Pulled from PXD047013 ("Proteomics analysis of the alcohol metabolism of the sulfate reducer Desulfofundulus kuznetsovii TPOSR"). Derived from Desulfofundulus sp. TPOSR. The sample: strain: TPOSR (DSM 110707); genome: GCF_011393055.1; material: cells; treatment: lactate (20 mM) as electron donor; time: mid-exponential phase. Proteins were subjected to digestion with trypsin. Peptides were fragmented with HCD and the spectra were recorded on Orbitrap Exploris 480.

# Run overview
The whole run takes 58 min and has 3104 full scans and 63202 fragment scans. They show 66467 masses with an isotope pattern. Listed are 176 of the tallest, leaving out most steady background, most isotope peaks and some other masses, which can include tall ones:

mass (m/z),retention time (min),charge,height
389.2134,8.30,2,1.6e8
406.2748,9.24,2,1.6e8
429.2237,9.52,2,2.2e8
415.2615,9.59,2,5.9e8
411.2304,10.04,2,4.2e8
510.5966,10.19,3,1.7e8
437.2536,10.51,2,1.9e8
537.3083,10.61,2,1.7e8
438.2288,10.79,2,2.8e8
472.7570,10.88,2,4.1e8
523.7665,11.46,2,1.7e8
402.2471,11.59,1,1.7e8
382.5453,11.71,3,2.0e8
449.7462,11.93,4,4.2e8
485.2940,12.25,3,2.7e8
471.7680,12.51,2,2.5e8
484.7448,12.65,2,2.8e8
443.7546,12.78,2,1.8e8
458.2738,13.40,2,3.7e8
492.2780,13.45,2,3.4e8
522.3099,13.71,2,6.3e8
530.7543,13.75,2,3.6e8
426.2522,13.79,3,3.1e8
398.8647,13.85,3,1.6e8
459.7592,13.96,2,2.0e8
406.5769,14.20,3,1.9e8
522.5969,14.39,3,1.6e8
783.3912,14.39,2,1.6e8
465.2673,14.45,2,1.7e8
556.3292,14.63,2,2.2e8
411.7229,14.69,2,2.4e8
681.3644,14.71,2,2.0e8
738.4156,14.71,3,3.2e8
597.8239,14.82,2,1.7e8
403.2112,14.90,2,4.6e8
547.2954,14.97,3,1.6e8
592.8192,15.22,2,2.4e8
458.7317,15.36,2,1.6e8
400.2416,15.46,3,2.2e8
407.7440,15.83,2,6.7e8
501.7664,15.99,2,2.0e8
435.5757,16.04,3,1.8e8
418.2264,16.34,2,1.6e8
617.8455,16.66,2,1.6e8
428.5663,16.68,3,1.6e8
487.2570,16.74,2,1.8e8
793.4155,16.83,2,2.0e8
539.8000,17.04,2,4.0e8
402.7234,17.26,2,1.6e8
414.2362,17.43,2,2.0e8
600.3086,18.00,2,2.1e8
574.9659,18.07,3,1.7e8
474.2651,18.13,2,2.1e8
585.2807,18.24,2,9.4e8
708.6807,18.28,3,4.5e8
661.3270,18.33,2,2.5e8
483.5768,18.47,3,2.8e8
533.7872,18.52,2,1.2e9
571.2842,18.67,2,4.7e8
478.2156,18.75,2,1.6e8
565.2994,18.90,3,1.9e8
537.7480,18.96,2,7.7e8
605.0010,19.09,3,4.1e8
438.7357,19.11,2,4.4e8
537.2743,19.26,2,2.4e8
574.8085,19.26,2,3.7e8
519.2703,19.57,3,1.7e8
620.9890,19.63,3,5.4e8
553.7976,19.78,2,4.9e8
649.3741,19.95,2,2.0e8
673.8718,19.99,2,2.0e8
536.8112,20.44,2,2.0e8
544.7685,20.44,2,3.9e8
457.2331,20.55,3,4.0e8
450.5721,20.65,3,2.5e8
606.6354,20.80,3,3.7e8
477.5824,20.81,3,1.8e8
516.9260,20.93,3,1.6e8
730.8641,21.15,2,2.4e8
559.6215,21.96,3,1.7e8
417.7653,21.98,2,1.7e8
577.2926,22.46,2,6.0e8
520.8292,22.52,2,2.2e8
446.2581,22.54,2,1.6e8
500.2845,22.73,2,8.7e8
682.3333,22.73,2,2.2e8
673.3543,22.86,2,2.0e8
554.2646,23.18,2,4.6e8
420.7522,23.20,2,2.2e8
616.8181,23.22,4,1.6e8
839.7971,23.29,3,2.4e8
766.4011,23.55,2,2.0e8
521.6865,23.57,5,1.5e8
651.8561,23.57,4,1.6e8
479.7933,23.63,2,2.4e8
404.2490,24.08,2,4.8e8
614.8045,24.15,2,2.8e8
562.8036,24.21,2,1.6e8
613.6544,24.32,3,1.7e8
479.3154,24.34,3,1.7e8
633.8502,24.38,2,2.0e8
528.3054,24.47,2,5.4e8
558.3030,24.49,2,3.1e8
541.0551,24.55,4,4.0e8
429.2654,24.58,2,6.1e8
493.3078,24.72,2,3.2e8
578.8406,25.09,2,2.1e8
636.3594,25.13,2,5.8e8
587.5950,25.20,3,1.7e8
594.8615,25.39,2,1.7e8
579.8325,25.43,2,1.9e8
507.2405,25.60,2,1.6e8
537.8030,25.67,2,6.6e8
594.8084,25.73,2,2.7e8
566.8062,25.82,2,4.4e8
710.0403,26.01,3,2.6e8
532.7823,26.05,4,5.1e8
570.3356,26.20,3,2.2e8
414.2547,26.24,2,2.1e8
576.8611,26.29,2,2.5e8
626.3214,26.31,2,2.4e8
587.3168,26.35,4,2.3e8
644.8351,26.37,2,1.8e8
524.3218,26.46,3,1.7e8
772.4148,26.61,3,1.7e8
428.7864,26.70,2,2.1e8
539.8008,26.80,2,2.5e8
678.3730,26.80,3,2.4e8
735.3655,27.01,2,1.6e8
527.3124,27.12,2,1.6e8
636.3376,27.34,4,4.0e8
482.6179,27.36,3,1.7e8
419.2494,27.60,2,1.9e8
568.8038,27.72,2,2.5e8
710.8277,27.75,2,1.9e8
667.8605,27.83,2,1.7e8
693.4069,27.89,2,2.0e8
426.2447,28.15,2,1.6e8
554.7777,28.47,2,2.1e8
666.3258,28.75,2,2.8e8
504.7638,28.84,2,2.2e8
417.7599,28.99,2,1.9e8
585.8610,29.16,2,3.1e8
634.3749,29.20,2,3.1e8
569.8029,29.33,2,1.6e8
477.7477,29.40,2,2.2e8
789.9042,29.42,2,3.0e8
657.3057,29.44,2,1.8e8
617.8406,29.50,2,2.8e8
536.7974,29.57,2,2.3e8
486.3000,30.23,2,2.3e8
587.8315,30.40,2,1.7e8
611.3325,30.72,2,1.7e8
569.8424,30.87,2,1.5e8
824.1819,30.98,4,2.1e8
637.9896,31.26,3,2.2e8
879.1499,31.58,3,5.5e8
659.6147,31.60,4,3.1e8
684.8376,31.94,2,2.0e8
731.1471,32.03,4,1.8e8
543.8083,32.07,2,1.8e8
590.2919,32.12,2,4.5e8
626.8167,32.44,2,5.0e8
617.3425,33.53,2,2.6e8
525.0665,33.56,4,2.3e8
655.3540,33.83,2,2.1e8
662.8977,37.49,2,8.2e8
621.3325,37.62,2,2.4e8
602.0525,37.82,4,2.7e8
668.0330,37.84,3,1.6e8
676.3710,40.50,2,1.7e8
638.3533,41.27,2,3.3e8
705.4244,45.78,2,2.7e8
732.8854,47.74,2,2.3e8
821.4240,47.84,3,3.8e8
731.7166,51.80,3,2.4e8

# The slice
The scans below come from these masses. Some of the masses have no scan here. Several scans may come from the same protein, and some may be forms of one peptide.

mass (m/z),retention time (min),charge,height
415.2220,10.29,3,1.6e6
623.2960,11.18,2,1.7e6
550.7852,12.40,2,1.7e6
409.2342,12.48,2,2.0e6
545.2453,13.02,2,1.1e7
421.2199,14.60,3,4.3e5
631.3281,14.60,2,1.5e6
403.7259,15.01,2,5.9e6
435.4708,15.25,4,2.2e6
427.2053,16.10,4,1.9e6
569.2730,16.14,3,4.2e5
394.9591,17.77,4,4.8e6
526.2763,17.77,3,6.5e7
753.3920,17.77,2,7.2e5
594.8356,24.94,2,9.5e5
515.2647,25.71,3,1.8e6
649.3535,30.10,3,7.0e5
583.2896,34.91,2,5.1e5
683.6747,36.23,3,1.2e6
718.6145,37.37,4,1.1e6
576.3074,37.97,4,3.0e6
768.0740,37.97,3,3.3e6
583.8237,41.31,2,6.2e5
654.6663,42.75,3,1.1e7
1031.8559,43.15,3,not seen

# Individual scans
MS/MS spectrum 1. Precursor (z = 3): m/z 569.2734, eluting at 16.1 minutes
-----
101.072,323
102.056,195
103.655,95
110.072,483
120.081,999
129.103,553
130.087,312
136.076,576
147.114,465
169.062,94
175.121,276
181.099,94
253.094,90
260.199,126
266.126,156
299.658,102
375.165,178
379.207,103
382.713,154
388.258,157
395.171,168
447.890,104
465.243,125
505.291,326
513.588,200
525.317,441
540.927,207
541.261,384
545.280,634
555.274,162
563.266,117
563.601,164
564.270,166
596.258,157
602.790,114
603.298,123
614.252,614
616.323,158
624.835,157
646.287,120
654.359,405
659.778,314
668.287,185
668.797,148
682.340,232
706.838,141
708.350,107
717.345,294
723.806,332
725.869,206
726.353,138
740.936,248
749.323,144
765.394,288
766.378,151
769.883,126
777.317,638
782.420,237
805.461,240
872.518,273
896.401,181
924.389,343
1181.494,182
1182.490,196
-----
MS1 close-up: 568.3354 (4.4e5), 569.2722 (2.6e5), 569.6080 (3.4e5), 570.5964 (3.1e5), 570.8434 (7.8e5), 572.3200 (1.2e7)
Sequence: (pyro)-EGSSDRYFQEHQLK
Reliability: medium, 70%
Also possible: n/a
From: Inosine-5'-monophosphate dehydrogenase (guaB, A0A1M6CIL3, Desulfofundulus thermosubterraneus), if the peptide is right
Annotated peaks:
mz,ion
147.114,y1
260.199,y2
388.258,y3
525.317,y4
654.359,y5
782.420,y6
465.243,y7^2+
624.835,y9^2+
682.340,y10^2+
725.869,y11^2+
169.062,b2
614.252,b6
777.317,b7
924.389,b8
1181.494,b10
659.778,b11^2+
723.806,b12^2+
129.103,y1-18
130.087,y1-17
765.394,y6-17
382.713,y6-18^2+
616.323,y9-17^2+
717.345,y11-17^2+
749.323,a7
563.266,precursor-18^3+
563.601,precursor-17^3+
266.126,internal HQ
395.171,internal QEH
101.072,Imm-Q
102.056,Imm-E
110.072,Imm-H
120.081,Imm-F
136.076,Imm-Y
1182.490,b10 13C

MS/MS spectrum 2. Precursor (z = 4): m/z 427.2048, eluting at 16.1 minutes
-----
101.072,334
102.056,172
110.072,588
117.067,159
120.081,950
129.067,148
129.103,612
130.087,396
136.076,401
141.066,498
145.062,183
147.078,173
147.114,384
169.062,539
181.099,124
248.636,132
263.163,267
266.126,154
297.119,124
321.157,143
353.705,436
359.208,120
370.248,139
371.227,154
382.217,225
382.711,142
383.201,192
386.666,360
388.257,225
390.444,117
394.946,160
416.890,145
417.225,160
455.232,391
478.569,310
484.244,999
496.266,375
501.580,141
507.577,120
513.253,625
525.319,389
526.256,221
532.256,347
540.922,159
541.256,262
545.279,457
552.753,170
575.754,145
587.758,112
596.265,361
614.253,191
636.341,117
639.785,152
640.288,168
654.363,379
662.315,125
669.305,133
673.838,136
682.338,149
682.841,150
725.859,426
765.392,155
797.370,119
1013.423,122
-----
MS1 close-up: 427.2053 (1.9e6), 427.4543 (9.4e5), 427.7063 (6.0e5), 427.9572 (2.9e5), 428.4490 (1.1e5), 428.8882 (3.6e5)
Sequence: (pyro)-EGSSDRYFQEHQLK
Reliability: medium, 70%
Also possible: n/a
From: Inosine-5'-monophosphate dehydrogenase (guaB, A0A1M6CIL3, Desulfofundulus thermosubterraneus), if the peptide is right
Annotated peaks:
mz,ion
147.114,y1
388.257,y3
525.319,y4
263.163,y4^2+
654.363,y5
416.890,y9^3+
682.338,y10^2+
455.232,y10^3+
725.859,y11^2+
484.244,y11^3+
513.253,y12^3+
532.256,y13^3+
169.062,b2
614.253,b6
129.103,y1-18
130.087,y1-17
370.248,y3-18
371.227,y3-17
636.341,y5-18
765.392,y6-17
382.711,y6-18^2+
383.201,y6-17^2+
673.838,y10-17^2+
141.066,a2
117.067,internal GS-28
145.062,internal GS
266.126,internal HQ
101.072,Imm-Q
102.056,Imm-E
110.072,Imm-H
120.081,Imm-F
136.076,Imm-Y
417.225,y9^3+ 13C
682.841,y10^2+ 13C

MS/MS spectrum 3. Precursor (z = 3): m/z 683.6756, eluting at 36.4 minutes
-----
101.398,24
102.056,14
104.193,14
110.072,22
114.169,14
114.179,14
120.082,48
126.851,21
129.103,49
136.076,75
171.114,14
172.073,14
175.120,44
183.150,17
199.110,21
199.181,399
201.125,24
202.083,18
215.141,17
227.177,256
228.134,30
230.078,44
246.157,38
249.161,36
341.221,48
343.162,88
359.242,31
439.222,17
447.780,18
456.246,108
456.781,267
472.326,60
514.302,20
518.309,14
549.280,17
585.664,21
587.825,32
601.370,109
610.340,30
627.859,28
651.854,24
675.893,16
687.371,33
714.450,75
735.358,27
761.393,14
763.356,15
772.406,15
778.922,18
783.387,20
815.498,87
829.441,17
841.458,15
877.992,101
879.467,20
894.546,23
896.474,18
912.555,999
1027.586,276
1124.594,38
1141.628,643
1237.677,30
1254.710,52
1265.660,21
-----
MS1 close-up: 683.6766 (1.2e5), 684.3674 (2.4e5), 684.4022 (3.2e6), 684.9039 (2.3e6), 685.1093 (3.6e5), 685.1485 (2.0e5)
Sequence: no peptide assigned
Part of the spectrum fits: ILNDPTLELLAR (2+), giving y1 175.120, b2 227.177, y2 246.157, b3 341.221, y3 359.242, b4 456.246, y4 472.326, y5 601.370, y6 714.450, y7 815.498, b8 896.474, y8 912.555, y10 1141.628, y11 1254.710

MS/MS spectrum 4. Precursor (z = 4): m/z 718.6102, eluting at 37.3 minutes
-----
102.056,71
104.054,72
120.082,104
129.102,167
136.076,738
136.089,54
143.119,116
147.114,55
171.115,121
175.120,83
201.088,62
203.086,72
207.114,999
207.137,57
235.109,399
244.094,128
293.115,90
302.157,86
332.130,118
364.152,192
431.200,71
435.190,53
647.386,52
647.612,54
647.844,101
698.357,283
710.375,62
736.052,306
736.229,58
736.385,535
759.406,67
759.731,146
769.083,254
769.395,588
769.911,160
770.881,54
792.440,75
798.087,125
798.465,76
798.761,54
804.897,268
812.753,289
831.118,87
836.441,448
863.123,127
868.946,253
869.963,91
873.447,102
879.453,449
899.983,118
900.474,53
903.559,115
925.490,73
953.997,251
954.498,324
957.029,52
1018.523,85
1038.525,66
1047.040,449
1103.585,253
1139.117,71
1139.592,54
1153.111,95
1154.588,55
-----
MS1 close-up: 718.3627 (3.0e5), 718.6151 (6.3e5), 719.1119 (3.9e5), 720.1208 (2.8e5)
Sequence: AYEAMVLGEGLKAPSAM(ox)QALEEAYRR selected as M+1
Reliability: fairly high, 85%
Also possible: n/a
From: 2,3-bisphosphoglycerate-independent phosphoglycerate mutase (gpmI, A0A1M6C4R3, Desulfofundulus thermosubterraneus)
Annotated peaks:
mz,ion
175.120,y1
804.897,y14^2+
868.946,y15^2+
925.490,y16^2+
953.997,y17^2+
1018.523,y18^2+
1047.040,y19^2+
698.357,y19^3+
1103.585,y20^2+
736.052,y20^3+
1153.111,y21^2+
769.083,y21^3+
812.753,y22^3+
836.441,y23^3+
879.453,y24^3+
235.109,b2
364.152,b3
435.190,b4
1038.525,y19-17^2+
207.114,a2
143.119,internal LG-28
171.115,internal LG
201.088,internal EA
203.086,internal AM
244.094,internal GEG
293.115,internal YE
302.157,internal AMV
332.130,internal EAM
431.200,internal EAMV
102.056,Imm-E
104.054,Imm-M
136.076,Imm-Y
736.385,y20^3+ 13C
954.498,y17^2+ 13C

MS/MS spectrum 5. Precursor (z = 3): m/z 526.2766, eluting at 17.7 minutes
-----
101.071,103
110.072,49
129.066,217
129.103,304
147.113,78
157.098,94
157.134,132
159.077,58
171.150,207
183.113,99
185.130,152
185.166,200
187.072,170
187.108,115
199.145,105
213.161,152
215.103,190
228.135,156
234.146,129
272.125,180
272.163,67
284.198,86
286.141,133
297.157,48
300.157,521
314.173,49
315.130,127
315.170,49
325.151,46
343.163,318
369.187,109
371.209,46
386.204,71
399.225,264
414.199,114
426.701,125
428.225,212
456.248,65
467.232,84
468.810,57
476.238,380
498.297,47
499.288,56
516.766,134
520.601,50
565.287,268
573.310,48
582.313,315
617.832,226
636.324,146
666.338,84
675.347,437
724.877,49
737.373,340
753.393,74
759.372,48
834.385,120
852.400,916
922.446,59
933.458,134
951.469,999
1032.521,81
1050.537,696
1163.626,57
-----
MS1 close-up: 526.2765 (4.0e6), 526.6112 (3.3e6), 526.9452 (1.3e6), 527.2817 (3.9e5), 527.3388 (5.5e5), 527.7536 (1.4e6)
Sequence: AGVDAIVVDTAHGHSK
Reliability: high, 99%
Also possible: n/a
From: Inosine-5'-monophosphate dehydrogenase (guaB, A0A1M6CIL3, Desulfofundulus thermosubterraneus)
Annotated peaks:
mz,ion
147.113,y1
234.146,y2
371.209,y3
428.225,y4
565.287,y5
636.324,y6
737.373,y7
369.187,y7^2+
852.400,y8
426.701,y8^2+
951.469,y9
476.238,y9^2+
1050.537,y10
1163.626,y11
582.313,y11^2+
617.832,y12^2+
675.347,y13^2+
724.877,y14^2+
753.393,y15^2+
129.066,b2
228.135,b3
343.163,b4
414.199,b5
129.103,y1-18
834.385,y8-18
933.458,y9-18
467.232,y9-18^2+
1032.521,y10-18
516.766,y10-18^2+
573.310,y11-18^2+
666.338,y13-18^2+
325.151,b4-18
101.071,a2
315.170,a4
386.204,a5
520.601,precursor-17^3+
157.098,internal GV
157.134,internal AI-28
159.077,internal DA-28
171.150,internal VV-28
185.130,internal AI
185.166,internal IV-28
187.072,internal DA
187.108,internal VD-28
199.145,internal VV
213.161,internal IV
215.103,internal VD
272.125,internal GVD
284.198,internal AIV
286.141,internal VDA
300.157,internal DAI
314.173,internal VVD
399.225,internal VDAI
110.072,Imm-H

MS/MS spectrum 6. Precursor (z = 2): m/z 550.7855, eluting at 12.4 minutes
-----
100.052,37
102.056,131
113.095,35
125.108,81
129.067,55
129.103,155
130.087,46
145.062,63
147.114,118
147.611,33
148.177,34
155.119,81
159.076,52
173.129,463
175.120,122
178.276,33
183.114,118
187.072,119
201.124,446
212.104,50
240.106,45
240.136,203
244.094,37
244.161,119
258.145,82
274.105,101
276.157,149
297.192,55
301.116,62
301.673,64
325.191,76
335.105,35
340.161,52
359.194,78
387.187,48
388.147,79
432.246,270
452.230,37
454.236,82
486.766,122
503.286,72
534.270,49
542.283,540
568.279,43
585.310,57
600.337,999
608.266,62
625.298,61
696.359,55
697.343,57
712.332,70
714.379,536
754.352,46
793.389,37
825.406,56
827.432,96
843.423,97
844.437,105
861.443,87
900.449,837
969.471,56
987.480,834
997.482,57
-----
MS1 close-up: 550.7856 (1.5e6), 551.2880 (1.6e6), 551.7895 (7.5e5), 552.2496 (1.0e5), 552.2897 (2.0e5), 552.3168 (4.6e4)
Sequence: LSGENPAGVEK
Reliability: high, 99%
Also possible: n/a
From: Chaperone protein DnaJ (dnaJ, A0A1M6AB14, Desulfofundulus thermosubterraneus)
Annotated peaks:
mz,ion
147.114,y1
276.157,y2
432.246,y4
503.286,y5
600.337,y6
714.379,y7
843.423,y8
900.449,y9
987.480,y10
201.124,b2
258.145,b3
387.187,b4
825.406,b9
129.103,y1-18
130.087,y1-17
696.359,y7-18
697.343,y7-17
969.471,y10-18
183.114,b2-18
240.136,b3-18
173.129,a2
359.194,a4
129.067,internal AG
145.062,internal SG
159.076,internal GE-28
187.072,internal GE
212.104,internal NP
244.094,internal EN
274.105,internal SGE
301.116,internal GEN
340.161,internal NPAG
388.147,internal SGEN
102.056,Imm-E

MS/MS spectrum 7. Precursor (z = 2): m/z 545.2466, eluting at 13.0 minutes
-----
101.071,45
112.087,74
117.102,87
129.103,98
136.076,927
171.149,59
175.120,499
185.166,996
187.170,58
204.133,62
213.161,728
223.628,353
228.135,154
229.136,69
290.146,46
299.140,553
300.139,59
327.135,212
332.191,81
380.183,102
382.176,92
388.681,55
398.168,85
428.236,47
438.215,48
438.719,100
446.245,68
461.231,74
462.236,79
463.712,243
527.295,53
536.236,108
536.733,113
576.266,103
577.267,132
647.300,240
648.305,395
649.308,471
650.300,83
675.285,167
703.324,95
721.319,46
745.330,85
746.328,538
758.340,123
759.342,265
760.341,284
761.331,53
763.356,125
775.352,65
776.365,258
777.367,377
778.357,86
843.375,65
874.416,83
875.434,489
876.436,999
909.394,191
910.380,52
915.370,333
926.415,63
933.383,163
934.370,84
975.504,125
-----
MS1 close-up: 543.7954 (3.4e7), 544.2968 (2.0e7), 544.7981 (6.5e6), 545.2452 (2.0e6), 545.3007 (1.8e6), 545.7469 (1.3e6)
Sequence: YYAMDRDR
Reliability: high, 99%
Also possible: n/a
From: 2,3-bisphosphoglycerate-independent phosphoglycerate mutase (gpmI, A0A1M6C4R3, Desulfofundulus thermosubterraneus)
Annotated peaks:
mz,ion
175.120,y1
290.146,y2
446.245,y3
763.356,y6
382.176,y6^2+
926.415,y7
463.712,y7^2+
327.135,b2
398.168,b3
915.370,b7
428.236,y3-18
675.285,y5-17
745.330,y6-18
746.328,y6-17
909.394,y7-17
299.140,a2
536.236,precursor-18^2+
536.733,precursor-17^2+
112.087,Imm-R-17
136.076,Imm-Y

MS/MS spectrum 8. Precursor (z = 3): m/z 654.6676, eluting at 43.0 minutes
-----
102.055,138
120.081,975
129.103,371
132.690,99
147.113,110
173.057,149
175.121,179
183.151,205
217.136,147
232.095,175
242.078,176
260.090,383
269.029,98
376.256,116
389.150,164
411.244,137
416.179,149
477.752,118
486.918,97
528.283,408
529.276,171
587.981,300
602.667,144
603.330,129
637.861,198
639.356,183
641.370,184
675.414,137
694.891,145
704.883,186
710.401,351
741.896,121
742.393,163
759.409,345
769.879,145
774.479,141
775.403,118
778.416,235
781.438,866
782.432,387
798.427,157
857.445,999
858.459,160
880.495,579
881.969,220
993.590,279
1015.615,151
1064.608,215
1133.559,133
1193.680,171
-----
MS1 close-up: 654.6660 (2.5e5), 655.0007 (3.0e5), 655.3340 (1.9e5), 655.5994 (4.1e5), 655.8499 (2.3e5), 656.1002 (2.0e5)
Sequence: DGSFFTNEALVAAVEHVR
Reliability: high, 99%
Also possible: n/a
From: 2,3-bisphosphoglycerate-independent phosphoglycerate mutase (gpmI, A0A1M6C4R3, Desulfofundulus thermosubterraneus)
Annotated peaks:
mz,ion
175.121,y1
411.244,y3
639.356,y5
710.401,y6
781.438,y7
880.495,y8
993.590,y9
1064.608,y10
1193.680,y11
704.883,y13^2+
778.416,y14^2+
173.057,b2
260.090,b3
242.078,b3-18
389.150,b4-18
232.095,a3
416.179,internal TNEA
102.055,Imm-E
120.081,Imm-F

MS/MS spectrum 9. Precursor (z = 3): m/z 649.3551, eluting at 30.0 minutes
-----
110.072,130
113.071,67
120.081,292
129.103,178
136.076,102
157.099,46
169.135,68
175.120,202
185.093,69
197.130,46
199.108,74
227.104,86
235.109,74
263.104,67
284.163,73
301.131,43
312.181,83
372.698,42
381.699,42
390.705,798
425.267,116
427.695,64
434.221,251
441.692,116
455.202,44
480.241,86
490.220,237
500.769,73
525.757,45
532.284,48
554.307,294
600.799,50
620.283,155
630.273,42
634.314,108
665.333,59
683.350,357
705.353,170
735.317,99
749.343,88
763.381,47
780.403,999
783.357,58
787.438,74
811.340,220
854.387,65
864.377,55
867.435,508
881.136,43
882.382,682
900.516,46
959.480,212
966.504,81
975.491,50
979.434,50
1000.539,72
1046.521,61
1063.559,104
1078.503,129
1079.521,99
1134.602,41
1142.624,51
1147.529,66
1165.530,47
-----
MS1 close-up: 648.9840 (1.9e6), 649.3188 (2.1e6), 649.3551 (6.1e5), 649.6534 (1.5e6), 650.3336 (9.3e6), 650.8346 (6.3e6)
Sequence: KYPEVAVIAGNVATAEGTR
Reliability: fairly high, 90%
Also possible: n/a
From: Inosine-5'-monophosphate dehydrogenase (guaB, A0A1M6CIL3, Desulfofundulus thermosubterraneus)
Annotated peaks:
mz,ion
175.120,y1
634.314,y6
705.353,y7
975.491,y10
1046.521,y11
787.438,b7
900.516,b8
1142.624,b11
136.076,Imm-Y
Another precursor seems to contribute: FDFTHYAPVSPEELHR (3+), giving b2 263.104, y4 554.307, y5 683.350, y6 780.403, b6 811.340, y7 867.435, b7 882.382, y8 966.504, b8 979.434, y9 1063.559, b9 1078.503, b10 1165.530

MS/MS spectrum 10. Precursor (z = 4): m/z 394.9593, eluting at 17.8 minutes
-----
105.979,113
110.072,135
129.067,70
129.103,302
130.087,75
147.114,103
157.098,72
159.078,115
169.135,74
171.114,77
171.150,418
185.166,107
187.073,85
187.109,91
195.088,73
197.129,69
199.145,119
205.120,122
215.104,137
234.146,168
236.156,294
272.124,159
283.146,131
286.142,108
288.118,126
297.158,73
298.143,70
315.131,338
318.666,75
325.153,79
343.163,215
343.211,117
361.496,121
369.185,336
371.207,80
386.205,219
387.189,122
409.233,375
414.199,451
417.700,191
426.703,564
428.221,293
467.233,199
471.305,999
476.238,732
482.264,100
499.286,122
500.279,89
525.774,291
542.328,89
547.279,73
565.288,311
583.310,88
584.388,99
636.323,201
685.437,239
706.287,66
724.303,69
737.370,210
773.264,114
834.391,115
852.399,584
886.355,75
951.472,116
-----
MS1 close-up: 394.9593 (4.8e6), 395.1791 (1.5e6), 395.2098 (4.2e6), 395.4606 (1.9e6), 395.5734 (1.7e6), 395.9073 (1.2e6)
The same neutral mass as scan 5, at another charge and at about the same time. Shared peaks include scan 5's y5, y6, y7, y7^2+, y8, y8^2+, y9 and y9^2+.
Sequence: AGVDAIVVDTAHGHSK
Reliability: high, 99%
Also possible: n/a
From: Inosine-5'-monophosphate dehydrogenase (guaB, A0A1M6CIL3, Desulfofundulus thermosubterraneus)
Annotated peaks:
mz,ion
147.114,y1
234.146,y2
371.207,y3
428.221,y4
565.288,y5
283.146,y5^2+
636.323,y6
318.666,y6^2+
737.370,y7
369.185,y7^2+
852.399,y8
426.703,y8^2+
951.472,y9
476.238,y9^2+
525.774,y10^2+
129.067,b2
343.163,b4
414.199,b5
129.103,y1-18
130.087,y1-17
547.279,y5-18
834.391,y8-18
417.700,y8-18^2+
467.233,y9-18^2+
325.153,b4-18
386.205,a5
157.098,internal GV
159.078,internal DA-28
171.150,internal VV-28
187.073,internal DA
187.109,internal VD-28
195.088,internal HG
199.145,internal VV
215.104,internal VD
272.124,internal GVD
286.142,internal VDA
288.118,internal DTA
387.189,internal VDTA
110.072,Imm-H

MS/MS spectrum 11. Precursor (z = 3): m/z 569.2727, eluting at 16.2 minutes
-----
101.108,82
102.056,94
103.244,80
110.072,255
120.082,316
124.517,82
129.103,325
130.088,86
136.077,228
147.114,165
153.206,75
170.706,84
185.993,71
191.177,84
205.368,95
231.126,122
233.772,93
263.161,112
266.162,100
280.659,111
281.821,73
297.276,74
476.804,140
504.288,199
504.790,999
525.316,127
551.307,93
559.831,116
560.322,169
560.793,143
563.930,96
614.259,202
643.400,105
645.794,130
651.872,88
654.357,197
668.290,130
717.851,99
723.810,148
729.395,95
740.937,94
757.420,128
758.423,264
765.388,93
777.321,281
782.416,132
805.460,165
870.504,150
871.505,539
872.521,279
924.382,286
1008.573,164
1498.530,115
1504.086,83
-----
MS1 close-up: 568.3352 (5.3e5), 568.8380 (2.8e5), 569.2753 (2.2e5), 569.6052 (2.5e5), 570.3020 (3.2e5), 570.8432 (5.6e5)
Sequence: (pyro)-EGSSDRYFQEHQLK
Reliability: medium, 65%
Also possible: n/a
From: Inosine-5'-monophosphate dehydrogenase (guaB, A0A1M6CIL3, Desulfofundulus thermosubterraneus), if the peptide is right
Annotated peaks:
mz,ion
147.114,y1
525.316,y4
263.161,y4^2+
654.357,y5
782.416,y6
614.259,b6
777.321,b7
924.382,b8
723.810,b12^2+
129.103,y1-18
130.088,y1-17
765.388,y6-17
101.108,Imm-K
102.056,Imm-E
110.072,Imm-H
120.082,Imm-F
136.077,Imm-Y

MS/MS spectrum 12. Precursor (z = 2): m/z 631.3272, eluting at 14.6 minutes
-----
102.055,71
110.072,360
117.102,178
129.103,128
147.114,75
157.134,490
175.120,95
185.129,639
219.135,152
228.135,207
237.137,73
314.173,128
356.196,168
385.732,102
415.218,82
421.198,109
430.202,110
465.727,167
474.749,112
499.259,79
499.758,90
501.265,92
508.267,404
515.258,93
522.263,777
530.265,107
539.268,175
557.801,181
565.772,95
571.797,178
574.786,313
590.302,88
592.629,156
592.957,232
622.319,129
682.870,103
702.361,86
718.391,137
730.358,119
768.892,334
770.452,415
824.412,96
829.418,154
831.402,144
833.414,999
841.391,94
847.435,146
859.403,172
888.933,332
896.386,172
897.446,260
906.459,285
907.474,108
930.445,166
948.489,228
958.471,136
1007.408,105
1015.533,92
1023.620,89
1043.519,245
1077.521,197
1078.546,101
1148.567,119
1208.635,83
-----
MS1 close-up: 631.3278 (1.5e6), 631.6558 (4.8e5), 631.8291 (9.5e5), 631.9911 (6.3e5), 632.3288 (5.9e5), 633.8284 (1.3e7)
Sequence: LAETEKYAHVT
Reliability: high, 99%
Also possible: n/a
From: 2,3-bisphosphoglycerate-independent phosphoglycerate mutase (gpmI, A0A1M6C4R3, Desulfofundulus thermosubterraneus)
Annotated peaks:
mz,ion
219.135,y2
356.196,y3
590.302,y5
718.391,y6
847.435,y7
948.489,y8
474.749,y8^2+
1077.521,y9
539.268,y9^2+
1148.567,y10
574.786,y10^2+
185.129,b2
314.173,b3
415.218,b4
906.459,b8
1043.519,b9
522.263,b9^2+
571.797,b10^2+
102.055,y1-18
829.418,y7-18
530.265,y9-18^2+
565.772,y10-18^2+
157.134,a2
1015.533,a9
622.319,precursor-18^2+
237.137,internal HV
110.072,Imm-H

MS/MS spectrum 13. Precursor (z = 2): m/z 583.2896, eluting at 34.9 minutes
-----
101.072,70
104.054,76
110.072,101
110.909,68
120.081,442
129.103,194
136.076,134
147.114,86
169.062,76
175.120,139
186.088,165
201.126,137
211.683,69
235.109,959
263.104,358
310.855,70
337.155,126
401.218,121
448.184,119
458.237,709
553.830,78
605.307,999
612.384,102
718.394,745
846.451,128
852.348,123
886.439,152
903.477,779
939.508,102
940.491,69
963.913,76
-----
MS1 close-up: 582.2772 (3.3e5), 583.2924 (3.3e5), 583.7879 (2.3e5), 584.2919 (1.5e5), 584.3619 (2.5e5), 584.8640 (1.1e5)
Sequence: DFGQLFGPER
Reliability: high, 99%
Also possible: n/a
From: DEAD/DEAH box helicase (SAMN02745219_00269, A0A1M6B103, Desulfofundulus thermosubterraneus)
Annotated peaks:
mz,ion
175.120,y1
401.218,y3
458.237,y4
605.307,y5
718.394,y6
846.451,y7
903.477,y8
263.104,b2
448.184,b4
886.439,y8-17
235.109,a2
186.088,internal GQ
101.072,Imm-Q
120.081,Imm-F

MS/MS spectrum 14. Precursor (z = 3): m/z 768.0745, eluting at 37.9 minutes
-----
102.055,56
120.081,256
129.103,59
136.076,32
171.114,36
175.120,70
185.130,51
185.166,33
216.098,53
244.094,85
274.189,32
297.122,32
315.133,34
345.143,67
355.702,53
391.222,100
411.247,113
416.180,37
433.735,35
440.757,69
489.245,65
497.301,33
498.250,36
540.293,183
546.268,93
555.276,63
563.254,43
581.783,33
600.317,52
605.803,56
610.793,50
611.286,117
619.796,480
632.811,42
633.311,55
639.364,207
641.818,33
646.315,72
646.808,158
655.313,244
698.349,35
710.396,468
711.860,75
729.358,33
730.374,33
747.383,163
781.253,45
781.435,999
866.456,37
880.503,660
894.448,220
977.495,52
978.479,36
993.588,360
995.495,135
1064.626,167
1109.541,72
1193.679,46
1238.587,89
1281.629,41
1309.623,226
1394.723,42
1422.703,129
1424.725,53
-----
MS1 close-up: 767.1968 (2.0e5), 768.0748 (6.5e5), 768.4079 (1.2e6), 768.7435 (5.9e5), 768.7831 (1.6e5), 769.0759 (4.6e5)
Compared with scan 8, the neutral mass is about 340.22 Da heavier. The peaks in common include that scan's y3, y5, y6, y7, y8, y9, y10 and y11. Moved by the same mass: scan 8's b3 to 600.317 (b6 here).
Sequence: AIRDGSFFTNEALVAAVEHVR
Reliability: high, 99%
Also possible: n/a
From: 2,3-bisphosphoglycerate-independent phosphoglycerate mutase (gpmI, A0A1M6C4R3, Desulfofundulus thermosubterraneus)
Annotated peaks:
mz,ion
175.120,y1
274.189,y2
411.247,y3
540.293,y4
639.364,y5
710.396,y6
355.702,y6^2+
781.435,y7
391.222,y7^2+
880.503,y8
440.757,y8^2+
993.588,y9
497.301,y9^2+
1064.626,y10
1193.679,y11
185.130,b2
600.317,b6
747.383,b7
894.448,b8
995.495,b9
498.250,b9^2+
1109.541,b10
555.276,b10^2+
1238.587,b11
619.796,b11^2+
1309.623,b12
655.313,b12^2+
1422.703,b13
711.860,b13^2+
977.495,b9-18
978.479,b9-17
489.245,b9-18^2+
546.268,b10-18^2+
610.793,b11-18^2+
611.286,b11-17^2+
646.315,b12-18^2+
646.808,b12-17^2+
866.456,a8
1281.629,a12
171.114,internal VA
216.098,internal TN
244.094,internal NE
297.122,internal NEA-18
315.133,internal NEA
345.143,internal TNE
416.180,internal TNEA
102.055,Imm-E
120.081,Imm-F

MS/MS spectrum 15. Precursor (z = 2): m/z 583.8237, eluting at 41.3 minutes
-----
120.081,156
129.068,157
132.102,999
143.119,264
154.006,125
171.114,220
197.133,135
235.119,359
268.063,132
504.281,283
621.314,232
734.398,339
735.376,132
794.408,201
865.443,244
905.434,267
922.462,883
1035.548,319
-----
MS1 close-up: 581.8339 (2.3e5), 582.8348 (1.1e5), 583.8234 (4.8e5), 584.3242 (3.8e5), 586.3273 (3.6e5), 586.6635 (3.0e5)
Sequence: AGNGALHLMGLL
Reliability: high, 99%
Also possible: n/a
From: 2,3-bisphosphoglycerate-independent phosphoglycerate mutase (gpmI, A0A1M6C4R3, Desulfofundulus thermosubterraneus)
Annotated peaks:
mz,ion
132.102,y1
129.068,b2
621.314,b7
734.398,b8
865.443,b9
922.462,b10
1035.548,b11
905.434,b10-17
143.119,internal GL-28
171.114,internal GL

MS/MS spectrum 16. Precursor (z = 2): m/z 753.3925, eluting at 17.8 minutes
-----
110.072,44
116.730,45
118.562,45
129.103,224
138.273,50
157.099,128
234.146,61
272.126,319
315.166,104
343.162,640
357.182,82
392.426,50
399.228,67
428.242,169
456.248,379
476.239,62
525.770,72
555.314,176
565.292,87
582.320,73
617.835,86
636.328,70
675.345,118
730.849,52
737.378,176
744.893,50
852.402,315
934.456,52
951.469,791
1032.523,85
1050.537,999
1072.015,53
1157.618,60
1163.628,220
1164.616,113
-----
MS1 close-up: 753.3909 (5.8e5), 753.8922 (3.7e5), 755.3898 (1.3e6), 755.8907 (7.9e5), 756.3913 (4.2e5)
Against scan 5, this peptide measures about 71.04 Da lighter. The two peak together, so the shorter may have broken off the longer in the ion source. Shared peaks include that scan's y8, y9, y9^2+, y10, y11, y11^2+, y12^2+ and y13^2+. Moved by the same mass: scan 5's b3 to 157.099 (b2 here), b4 to 272.126 (b3 here), b5 to 343.162 (b4 here).
Sequence: GVDAIVVDTAHGHSK
Reliability: high, 99%
Also possible: n/a
From: Inosine-5'-monophosphate dehydrogenase (guaB, A0A1M6CIL3, Desulfofundulus thermosubterraneus)
Annotated peaks:
mz,ion
234.146,y2
565.292,y5
636.328,y6
737.378,y7
852.402,y8
951.469,y9
476.239,y9^2+
1050.537,y10
525.770,y10^2+
1163.628,y11
582.320,y11^2+
617.835,y12^2+
675.345,y13^2+
157.099,b2
272.126,b3
343.162,b4
456.248,b5
555.314,b6
934.456,y9-17
1032.523,y10-18
129.103,a2
315.166,a4
744.893,precursor-17^2+
399.228,internal VDAI
110.072,Imm-H

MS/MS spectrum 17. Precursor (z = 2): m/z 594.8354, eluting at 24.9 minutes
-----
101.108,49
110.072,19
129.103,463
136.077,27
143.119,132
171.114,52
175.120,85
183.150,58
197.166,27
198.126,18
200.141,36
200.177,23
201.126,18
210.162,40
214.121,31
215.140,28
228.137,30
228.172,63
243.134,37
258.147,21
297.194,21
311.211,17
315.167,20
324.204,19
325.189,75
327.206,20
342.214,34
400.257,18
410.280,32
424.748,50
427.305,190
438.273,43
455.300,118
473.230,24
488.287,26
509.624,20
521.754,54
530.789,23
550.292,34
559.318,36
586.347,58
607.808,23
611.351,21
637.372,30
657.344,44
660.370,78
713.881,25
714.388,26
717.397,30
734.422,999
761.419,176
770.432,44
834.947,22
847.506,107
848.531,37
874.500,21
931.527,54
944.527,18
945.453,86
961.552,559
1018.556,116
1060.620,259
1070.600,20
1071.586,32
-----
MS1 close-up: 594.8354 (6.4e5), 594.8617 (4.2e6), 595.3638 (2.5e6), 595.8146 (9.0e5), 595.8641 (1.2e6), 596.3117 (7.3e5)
Sequence: GISGLTTAEIAR
Reliability: high, 99%
Also possible: n/a
From: TetR family transcriptional regulator (GFC01_14530, A0A6N7IV82, Desulfofundulus thermobenzoicus)
Annotated peaks:
mz,ion
175.120,y1
488.287,y4
559.318,y5
660.370,y6
761.419,y7
874.500,y8
931.527,y9
1018.556,y10
171.114,b2
258.147,b3
315.167,b4
342.214,y3-17
143.119,a2
Another precursor seems to contribute: KVNIPSYLVR (2+), giving b2 228.172, b4 455.300, y5 637.372, y6 734.422, y7 847.506, y8 961.552, y9 1060.620

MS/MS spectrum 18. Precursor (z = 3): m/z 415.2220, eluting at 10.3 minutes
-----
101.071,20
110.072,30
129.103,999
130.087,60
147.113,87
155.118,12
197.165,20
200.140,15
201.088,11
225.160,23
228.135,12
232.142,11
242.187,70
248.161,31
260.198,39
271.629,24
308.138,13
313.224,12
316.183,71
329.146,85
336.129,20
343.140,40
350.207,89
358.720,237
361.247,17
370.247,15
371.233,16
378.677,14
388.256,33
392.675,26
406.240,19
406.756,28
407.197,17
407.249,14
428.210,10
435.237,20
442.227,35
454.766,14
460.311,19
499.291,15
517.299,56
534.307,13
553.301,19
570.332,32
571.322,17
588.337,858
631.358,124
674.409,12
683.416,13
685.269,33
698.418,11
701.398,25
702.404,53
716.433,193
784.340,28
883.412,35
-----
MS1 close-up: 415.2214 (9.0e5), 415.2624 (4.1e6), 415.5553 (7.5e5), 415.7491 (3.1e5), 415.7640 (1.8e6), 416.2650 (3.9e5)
Sequence: (pyro)-ESHPHDVVITK
Reliability: very low, 35%
Also possible: n/a
From: Inosine-5'-monophosphate dehydrogenase (guaB, A0A1M6CIL3, Desulfofundulus thermosubterraneus), if the peptide is right
Annotated peaks:
mz,ion
147.113,y1
248.161,y2
361.247,y3
460.311,y4
674.409,y6
406.240,y7^2+
454.766,y8^2+
336.129,b3
685.269,b6
343.140,b6^2+
784.340,b7
392.675,b7^2+
883.412,b8
129.103,y1-18
130.087,y1-17
308.138,a3
110.072,Imm-H

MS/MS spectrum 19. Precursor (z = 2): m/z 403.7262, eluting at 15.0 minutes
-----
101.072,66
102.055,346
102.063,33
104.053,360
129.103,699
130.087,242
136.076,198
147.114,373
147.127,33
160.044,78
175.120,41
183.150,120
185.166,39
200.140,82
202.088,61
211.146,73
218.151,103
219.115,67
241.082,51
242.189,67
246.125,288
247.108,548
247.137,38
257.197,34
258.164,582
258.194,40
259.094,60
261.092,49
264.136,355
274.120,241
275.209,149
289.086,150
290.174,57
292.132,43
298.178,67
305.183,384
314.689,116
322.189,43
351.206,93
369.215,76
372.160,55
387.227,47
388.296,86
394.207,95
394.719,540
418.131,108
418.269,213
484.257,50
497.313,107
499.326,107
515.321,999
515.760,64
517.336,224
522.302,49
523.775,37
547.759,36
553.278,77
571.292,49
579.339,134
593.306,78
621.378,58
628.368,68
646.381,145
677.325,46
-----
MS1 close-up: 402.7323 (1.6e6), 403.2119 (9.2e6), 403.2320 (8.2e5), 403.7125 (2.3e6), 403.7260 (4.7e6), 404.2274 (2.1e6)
Sequence: QYPLSAK
Reliability: high, 99%
Also possible: n/a
From: Inosine-5'-monophosphate dehydrogenase (guaB, A0A1M6CIL3, Desulfofundulus thermosubterraneus)
Annotated peaks:
mz,ion
147.114,y1
218.151,y2
305.183,y3
418.269,y4
515.321,y5
258.164,y5^2+
292.132,b2
129.103,y1-18
130.087,y1-17
200.140,y2-18
497.313,y5-18
274.120,b2-18
372.160,b3-17
484.257,b4-18
571.292,b5-18
101.072,a1
264.136,a2
394.719,precursor-18^2+
183.150,internal PL-28
211.146,internal PL
298.178,internal PLS
369.215,internal PLSA
136.076,Imm-Y

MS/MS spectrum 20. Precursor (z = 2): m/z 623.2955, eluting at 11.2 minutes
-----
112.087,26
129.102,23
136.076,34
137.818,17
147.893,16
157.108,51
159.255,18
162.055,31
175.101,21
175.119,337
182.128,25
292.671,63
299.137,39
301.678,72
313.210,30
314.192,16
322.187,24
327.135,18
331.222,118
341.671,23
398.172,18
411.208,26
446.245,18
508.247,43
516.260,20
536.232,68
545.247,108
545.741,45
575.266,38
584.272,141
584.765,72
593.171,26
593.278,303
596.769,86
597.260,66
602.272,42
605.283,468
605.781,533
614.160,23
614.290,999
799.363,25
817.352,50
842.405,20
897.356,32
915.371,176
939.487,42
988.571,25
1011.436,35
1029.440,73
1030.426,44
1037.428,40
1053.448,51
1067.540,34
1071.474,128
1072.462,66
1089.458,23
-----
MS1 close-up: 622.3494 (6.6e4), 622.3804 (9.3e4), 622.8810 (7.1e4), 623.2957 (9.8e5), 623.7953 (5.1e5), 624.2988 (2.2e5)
Compared with scan 7, this peptide measures about 156.10 Da heavier. Shared peaks include that scan's b2, b3, b7 and y1. Shifted by that mass: scan 7's y2 to 446.245 (y3 here).
Sequence: YYAMDRDRR
Reliability: medium, 70%
Also possible: n/a
From: 2,3-bisphosphoglycerate-independent phosphoglycerate mutase (gpmI, A0A1M6C4R3, Desulfofundulus thermosubterraneus), if the peptide is right
Annotated peaks:
mz,ion
175.119,y1
331.222,y2
446.245,y3
301.678,y4^2+
327.135,b2
398.172,b3
915.371,b7
1071.474,b8
536.232,b8^2+
157.108,y1-18
313.210,y2-18
314.192,y2-17
292.671,y4-18^2+
897.356,b7-18
1053.448,b8-18
299.137,a2
614.290,precursor-18^2+
112.087,Imm-R-17
136.076,Imm-Y

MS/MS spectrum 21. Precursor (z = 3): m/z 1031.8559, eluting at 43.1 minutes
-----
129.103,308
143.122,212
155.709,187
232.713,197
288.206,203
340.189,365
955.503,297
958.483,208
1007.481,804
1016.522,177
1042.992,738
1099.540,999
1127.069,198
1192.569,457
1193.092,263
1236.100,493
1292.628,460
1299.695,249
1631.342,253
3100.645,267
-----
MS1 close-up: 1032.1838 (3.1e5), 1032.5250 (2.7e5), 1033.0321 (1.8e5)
Sequence: AVPLEISWIAPGGDVLDEEEAREEIAER
Reliability: low, 60%
Also possible: n/a
From: DEAD/DEAH box helicase (SAMN02745219_00269, A0A1M6B103, Desulfofundulus thermosubterraneus), if the peptide is right
Annotated peaks:
mz,ion
1007.481,y18^2+
1042.992,y19^2+
1099.540,y20^2+
1192.569,y21^2+
1236.100,y22^2+
1292.628,y23^2+
955.503,y8-18
340.189,internal PLE

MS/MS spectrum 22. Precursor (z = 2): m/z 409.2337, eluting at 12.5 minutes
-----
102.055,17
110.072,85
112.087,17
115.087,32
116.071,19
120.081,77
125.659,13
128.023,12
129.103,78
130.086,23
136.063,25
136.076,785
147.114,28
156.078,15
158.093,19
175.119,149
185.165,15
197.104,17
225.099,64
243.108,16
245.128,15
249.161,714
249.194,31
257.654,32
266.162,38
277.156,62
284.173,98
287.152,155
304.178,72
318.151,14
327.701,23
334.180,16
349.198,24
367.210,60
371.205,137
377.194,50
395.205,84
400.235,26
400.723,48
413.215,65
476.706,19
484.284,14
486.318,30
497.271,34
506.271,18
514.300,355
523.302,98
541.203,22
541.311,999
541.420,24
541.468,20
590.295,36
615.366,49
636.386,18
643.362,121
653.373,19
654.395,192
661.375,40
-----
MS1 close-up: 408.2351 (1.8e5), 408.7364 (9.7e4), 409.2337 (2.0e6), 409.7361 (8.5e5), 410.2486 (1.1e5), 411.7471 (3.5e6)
Sequence: YIGISHK
Reliability: high, 99%
Also possible: n/a
From: Membrane protein DedA, SNARE-associated domain (SAMN02745219_01417, A0A1M6FA50, Desulfofundulus thermosubterraneus)
Annotated peaks:
mz,ion
147.114,y1
284.173,y2
371.205,y3
484.284,y4
541.311,y5
654.395,y6
327.701,y6^2+
277.156,b2
334.180,b3
129.103,y1-18
130.086,y1-17
266.162,y2-18
523.302,y5-18
636.386,y6-18
249.161,a2
400.723,precursor-17^2+
197.104,internal SH-28
225.099,internal SH
395.205,internal GISH
110.072,Imm-H
136.076,Imm-Y

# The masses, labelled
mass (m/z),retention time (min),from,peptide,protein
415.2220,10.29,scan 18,(pyro)-ESHPHDVVITK (only a guess),"guaB, if the peptide is right"
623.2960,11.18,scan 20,YYAMDRDRR (uncertain),"gpmI, if the peptide is right"
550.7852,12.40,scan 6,LSGENPAGVEK,dnaJ
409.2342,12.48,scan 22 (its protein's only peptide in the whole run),YIGISHK,"Membrane protein DedA, SNARE-associated domain (A0A1M6FA50) (rests on one peptide)"
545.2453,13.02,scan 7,YYAMDRDR,gpmI
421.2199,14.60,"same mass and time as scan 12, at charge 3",LAETEKYAHVT,gpmI
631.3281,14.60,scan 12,LAETEKYAHVT,gpmI
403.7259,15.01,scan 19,QYPLSAK,guaB
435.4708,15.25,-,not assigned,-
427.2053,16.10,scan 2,(pyro)-EGSSDRYFQEHQLK (uncertain),"guaB, if the peptide is right"
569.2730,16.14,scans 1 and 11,(pyro)-EGSSDRYFQEHQLK (uncertain),"guaB, if the peptide is right"
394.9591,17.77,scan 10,AGVDAIVVDTAHGHSK,guaB
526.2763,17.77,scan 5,AGVDAIVVDTAHGHSK,guaB
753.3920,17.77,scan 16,GVDAIVVDTAHGHSK,guaB
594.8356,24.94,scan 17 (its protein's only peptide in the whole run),GISGLTTAEIAR,TetR family transcriptional regulator (A0A6N7IV82) (rests on one peptide)
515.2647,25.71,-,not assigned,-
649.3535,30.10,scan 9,KYPEVAVIAGNVATAEGTR,guaB
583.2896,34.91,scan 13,DFGQLFGPER,DEAD/DEAH box helicase (A0A1M6B103)
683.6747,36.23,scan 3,not assigned,-
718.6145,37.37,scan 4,AYEAMVLGEGLKAPSAM(ox)QALEEAYRR selected as M+1,gpmI
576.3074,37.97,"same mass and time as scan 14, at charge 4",AIRDGSFFTNEALVAAVEHVR,gpmI
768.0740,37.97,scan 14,AIRDGSFFTNEALVAAVEHVR,gpmI
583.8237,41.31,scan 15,AGNGALHLMGLL,gpmI
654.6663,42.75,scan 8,DGSFFTNEALVAAVEHVR,gpmI
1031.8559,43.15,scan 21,AVPLEISWIAPGGDVLDEEEAREEIAER (uncertain),"DEAD/DEAH box helicase (A0A1M6B103), if the peptide is right"

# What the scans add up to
- Scans 4, 7, 8, 12, 14 and 15: 6 peptides of 2,3-bisphosphoglycerate-independent phosphoglycerate mutase (gpmI, A0A1M6C4R3, Desulfofundulus thermosubterraneus). These scans cover residues 87-119, 188-195, 203-228 and 331-341 of its 515 residues. Scan 20 may belong here too.
- Scans 5, 9, 10, 16 and 19: 4 peptides of Inosine-5'-monophosphate dehydrogenase (guaB, A0A1M6CIL3, Desulfofundulus thermosubterraneus). These scans cover residues 207-213, 241-256 and 268-286 of its 486 residues. Scans 1, 2, 11 and 18 may belong here too.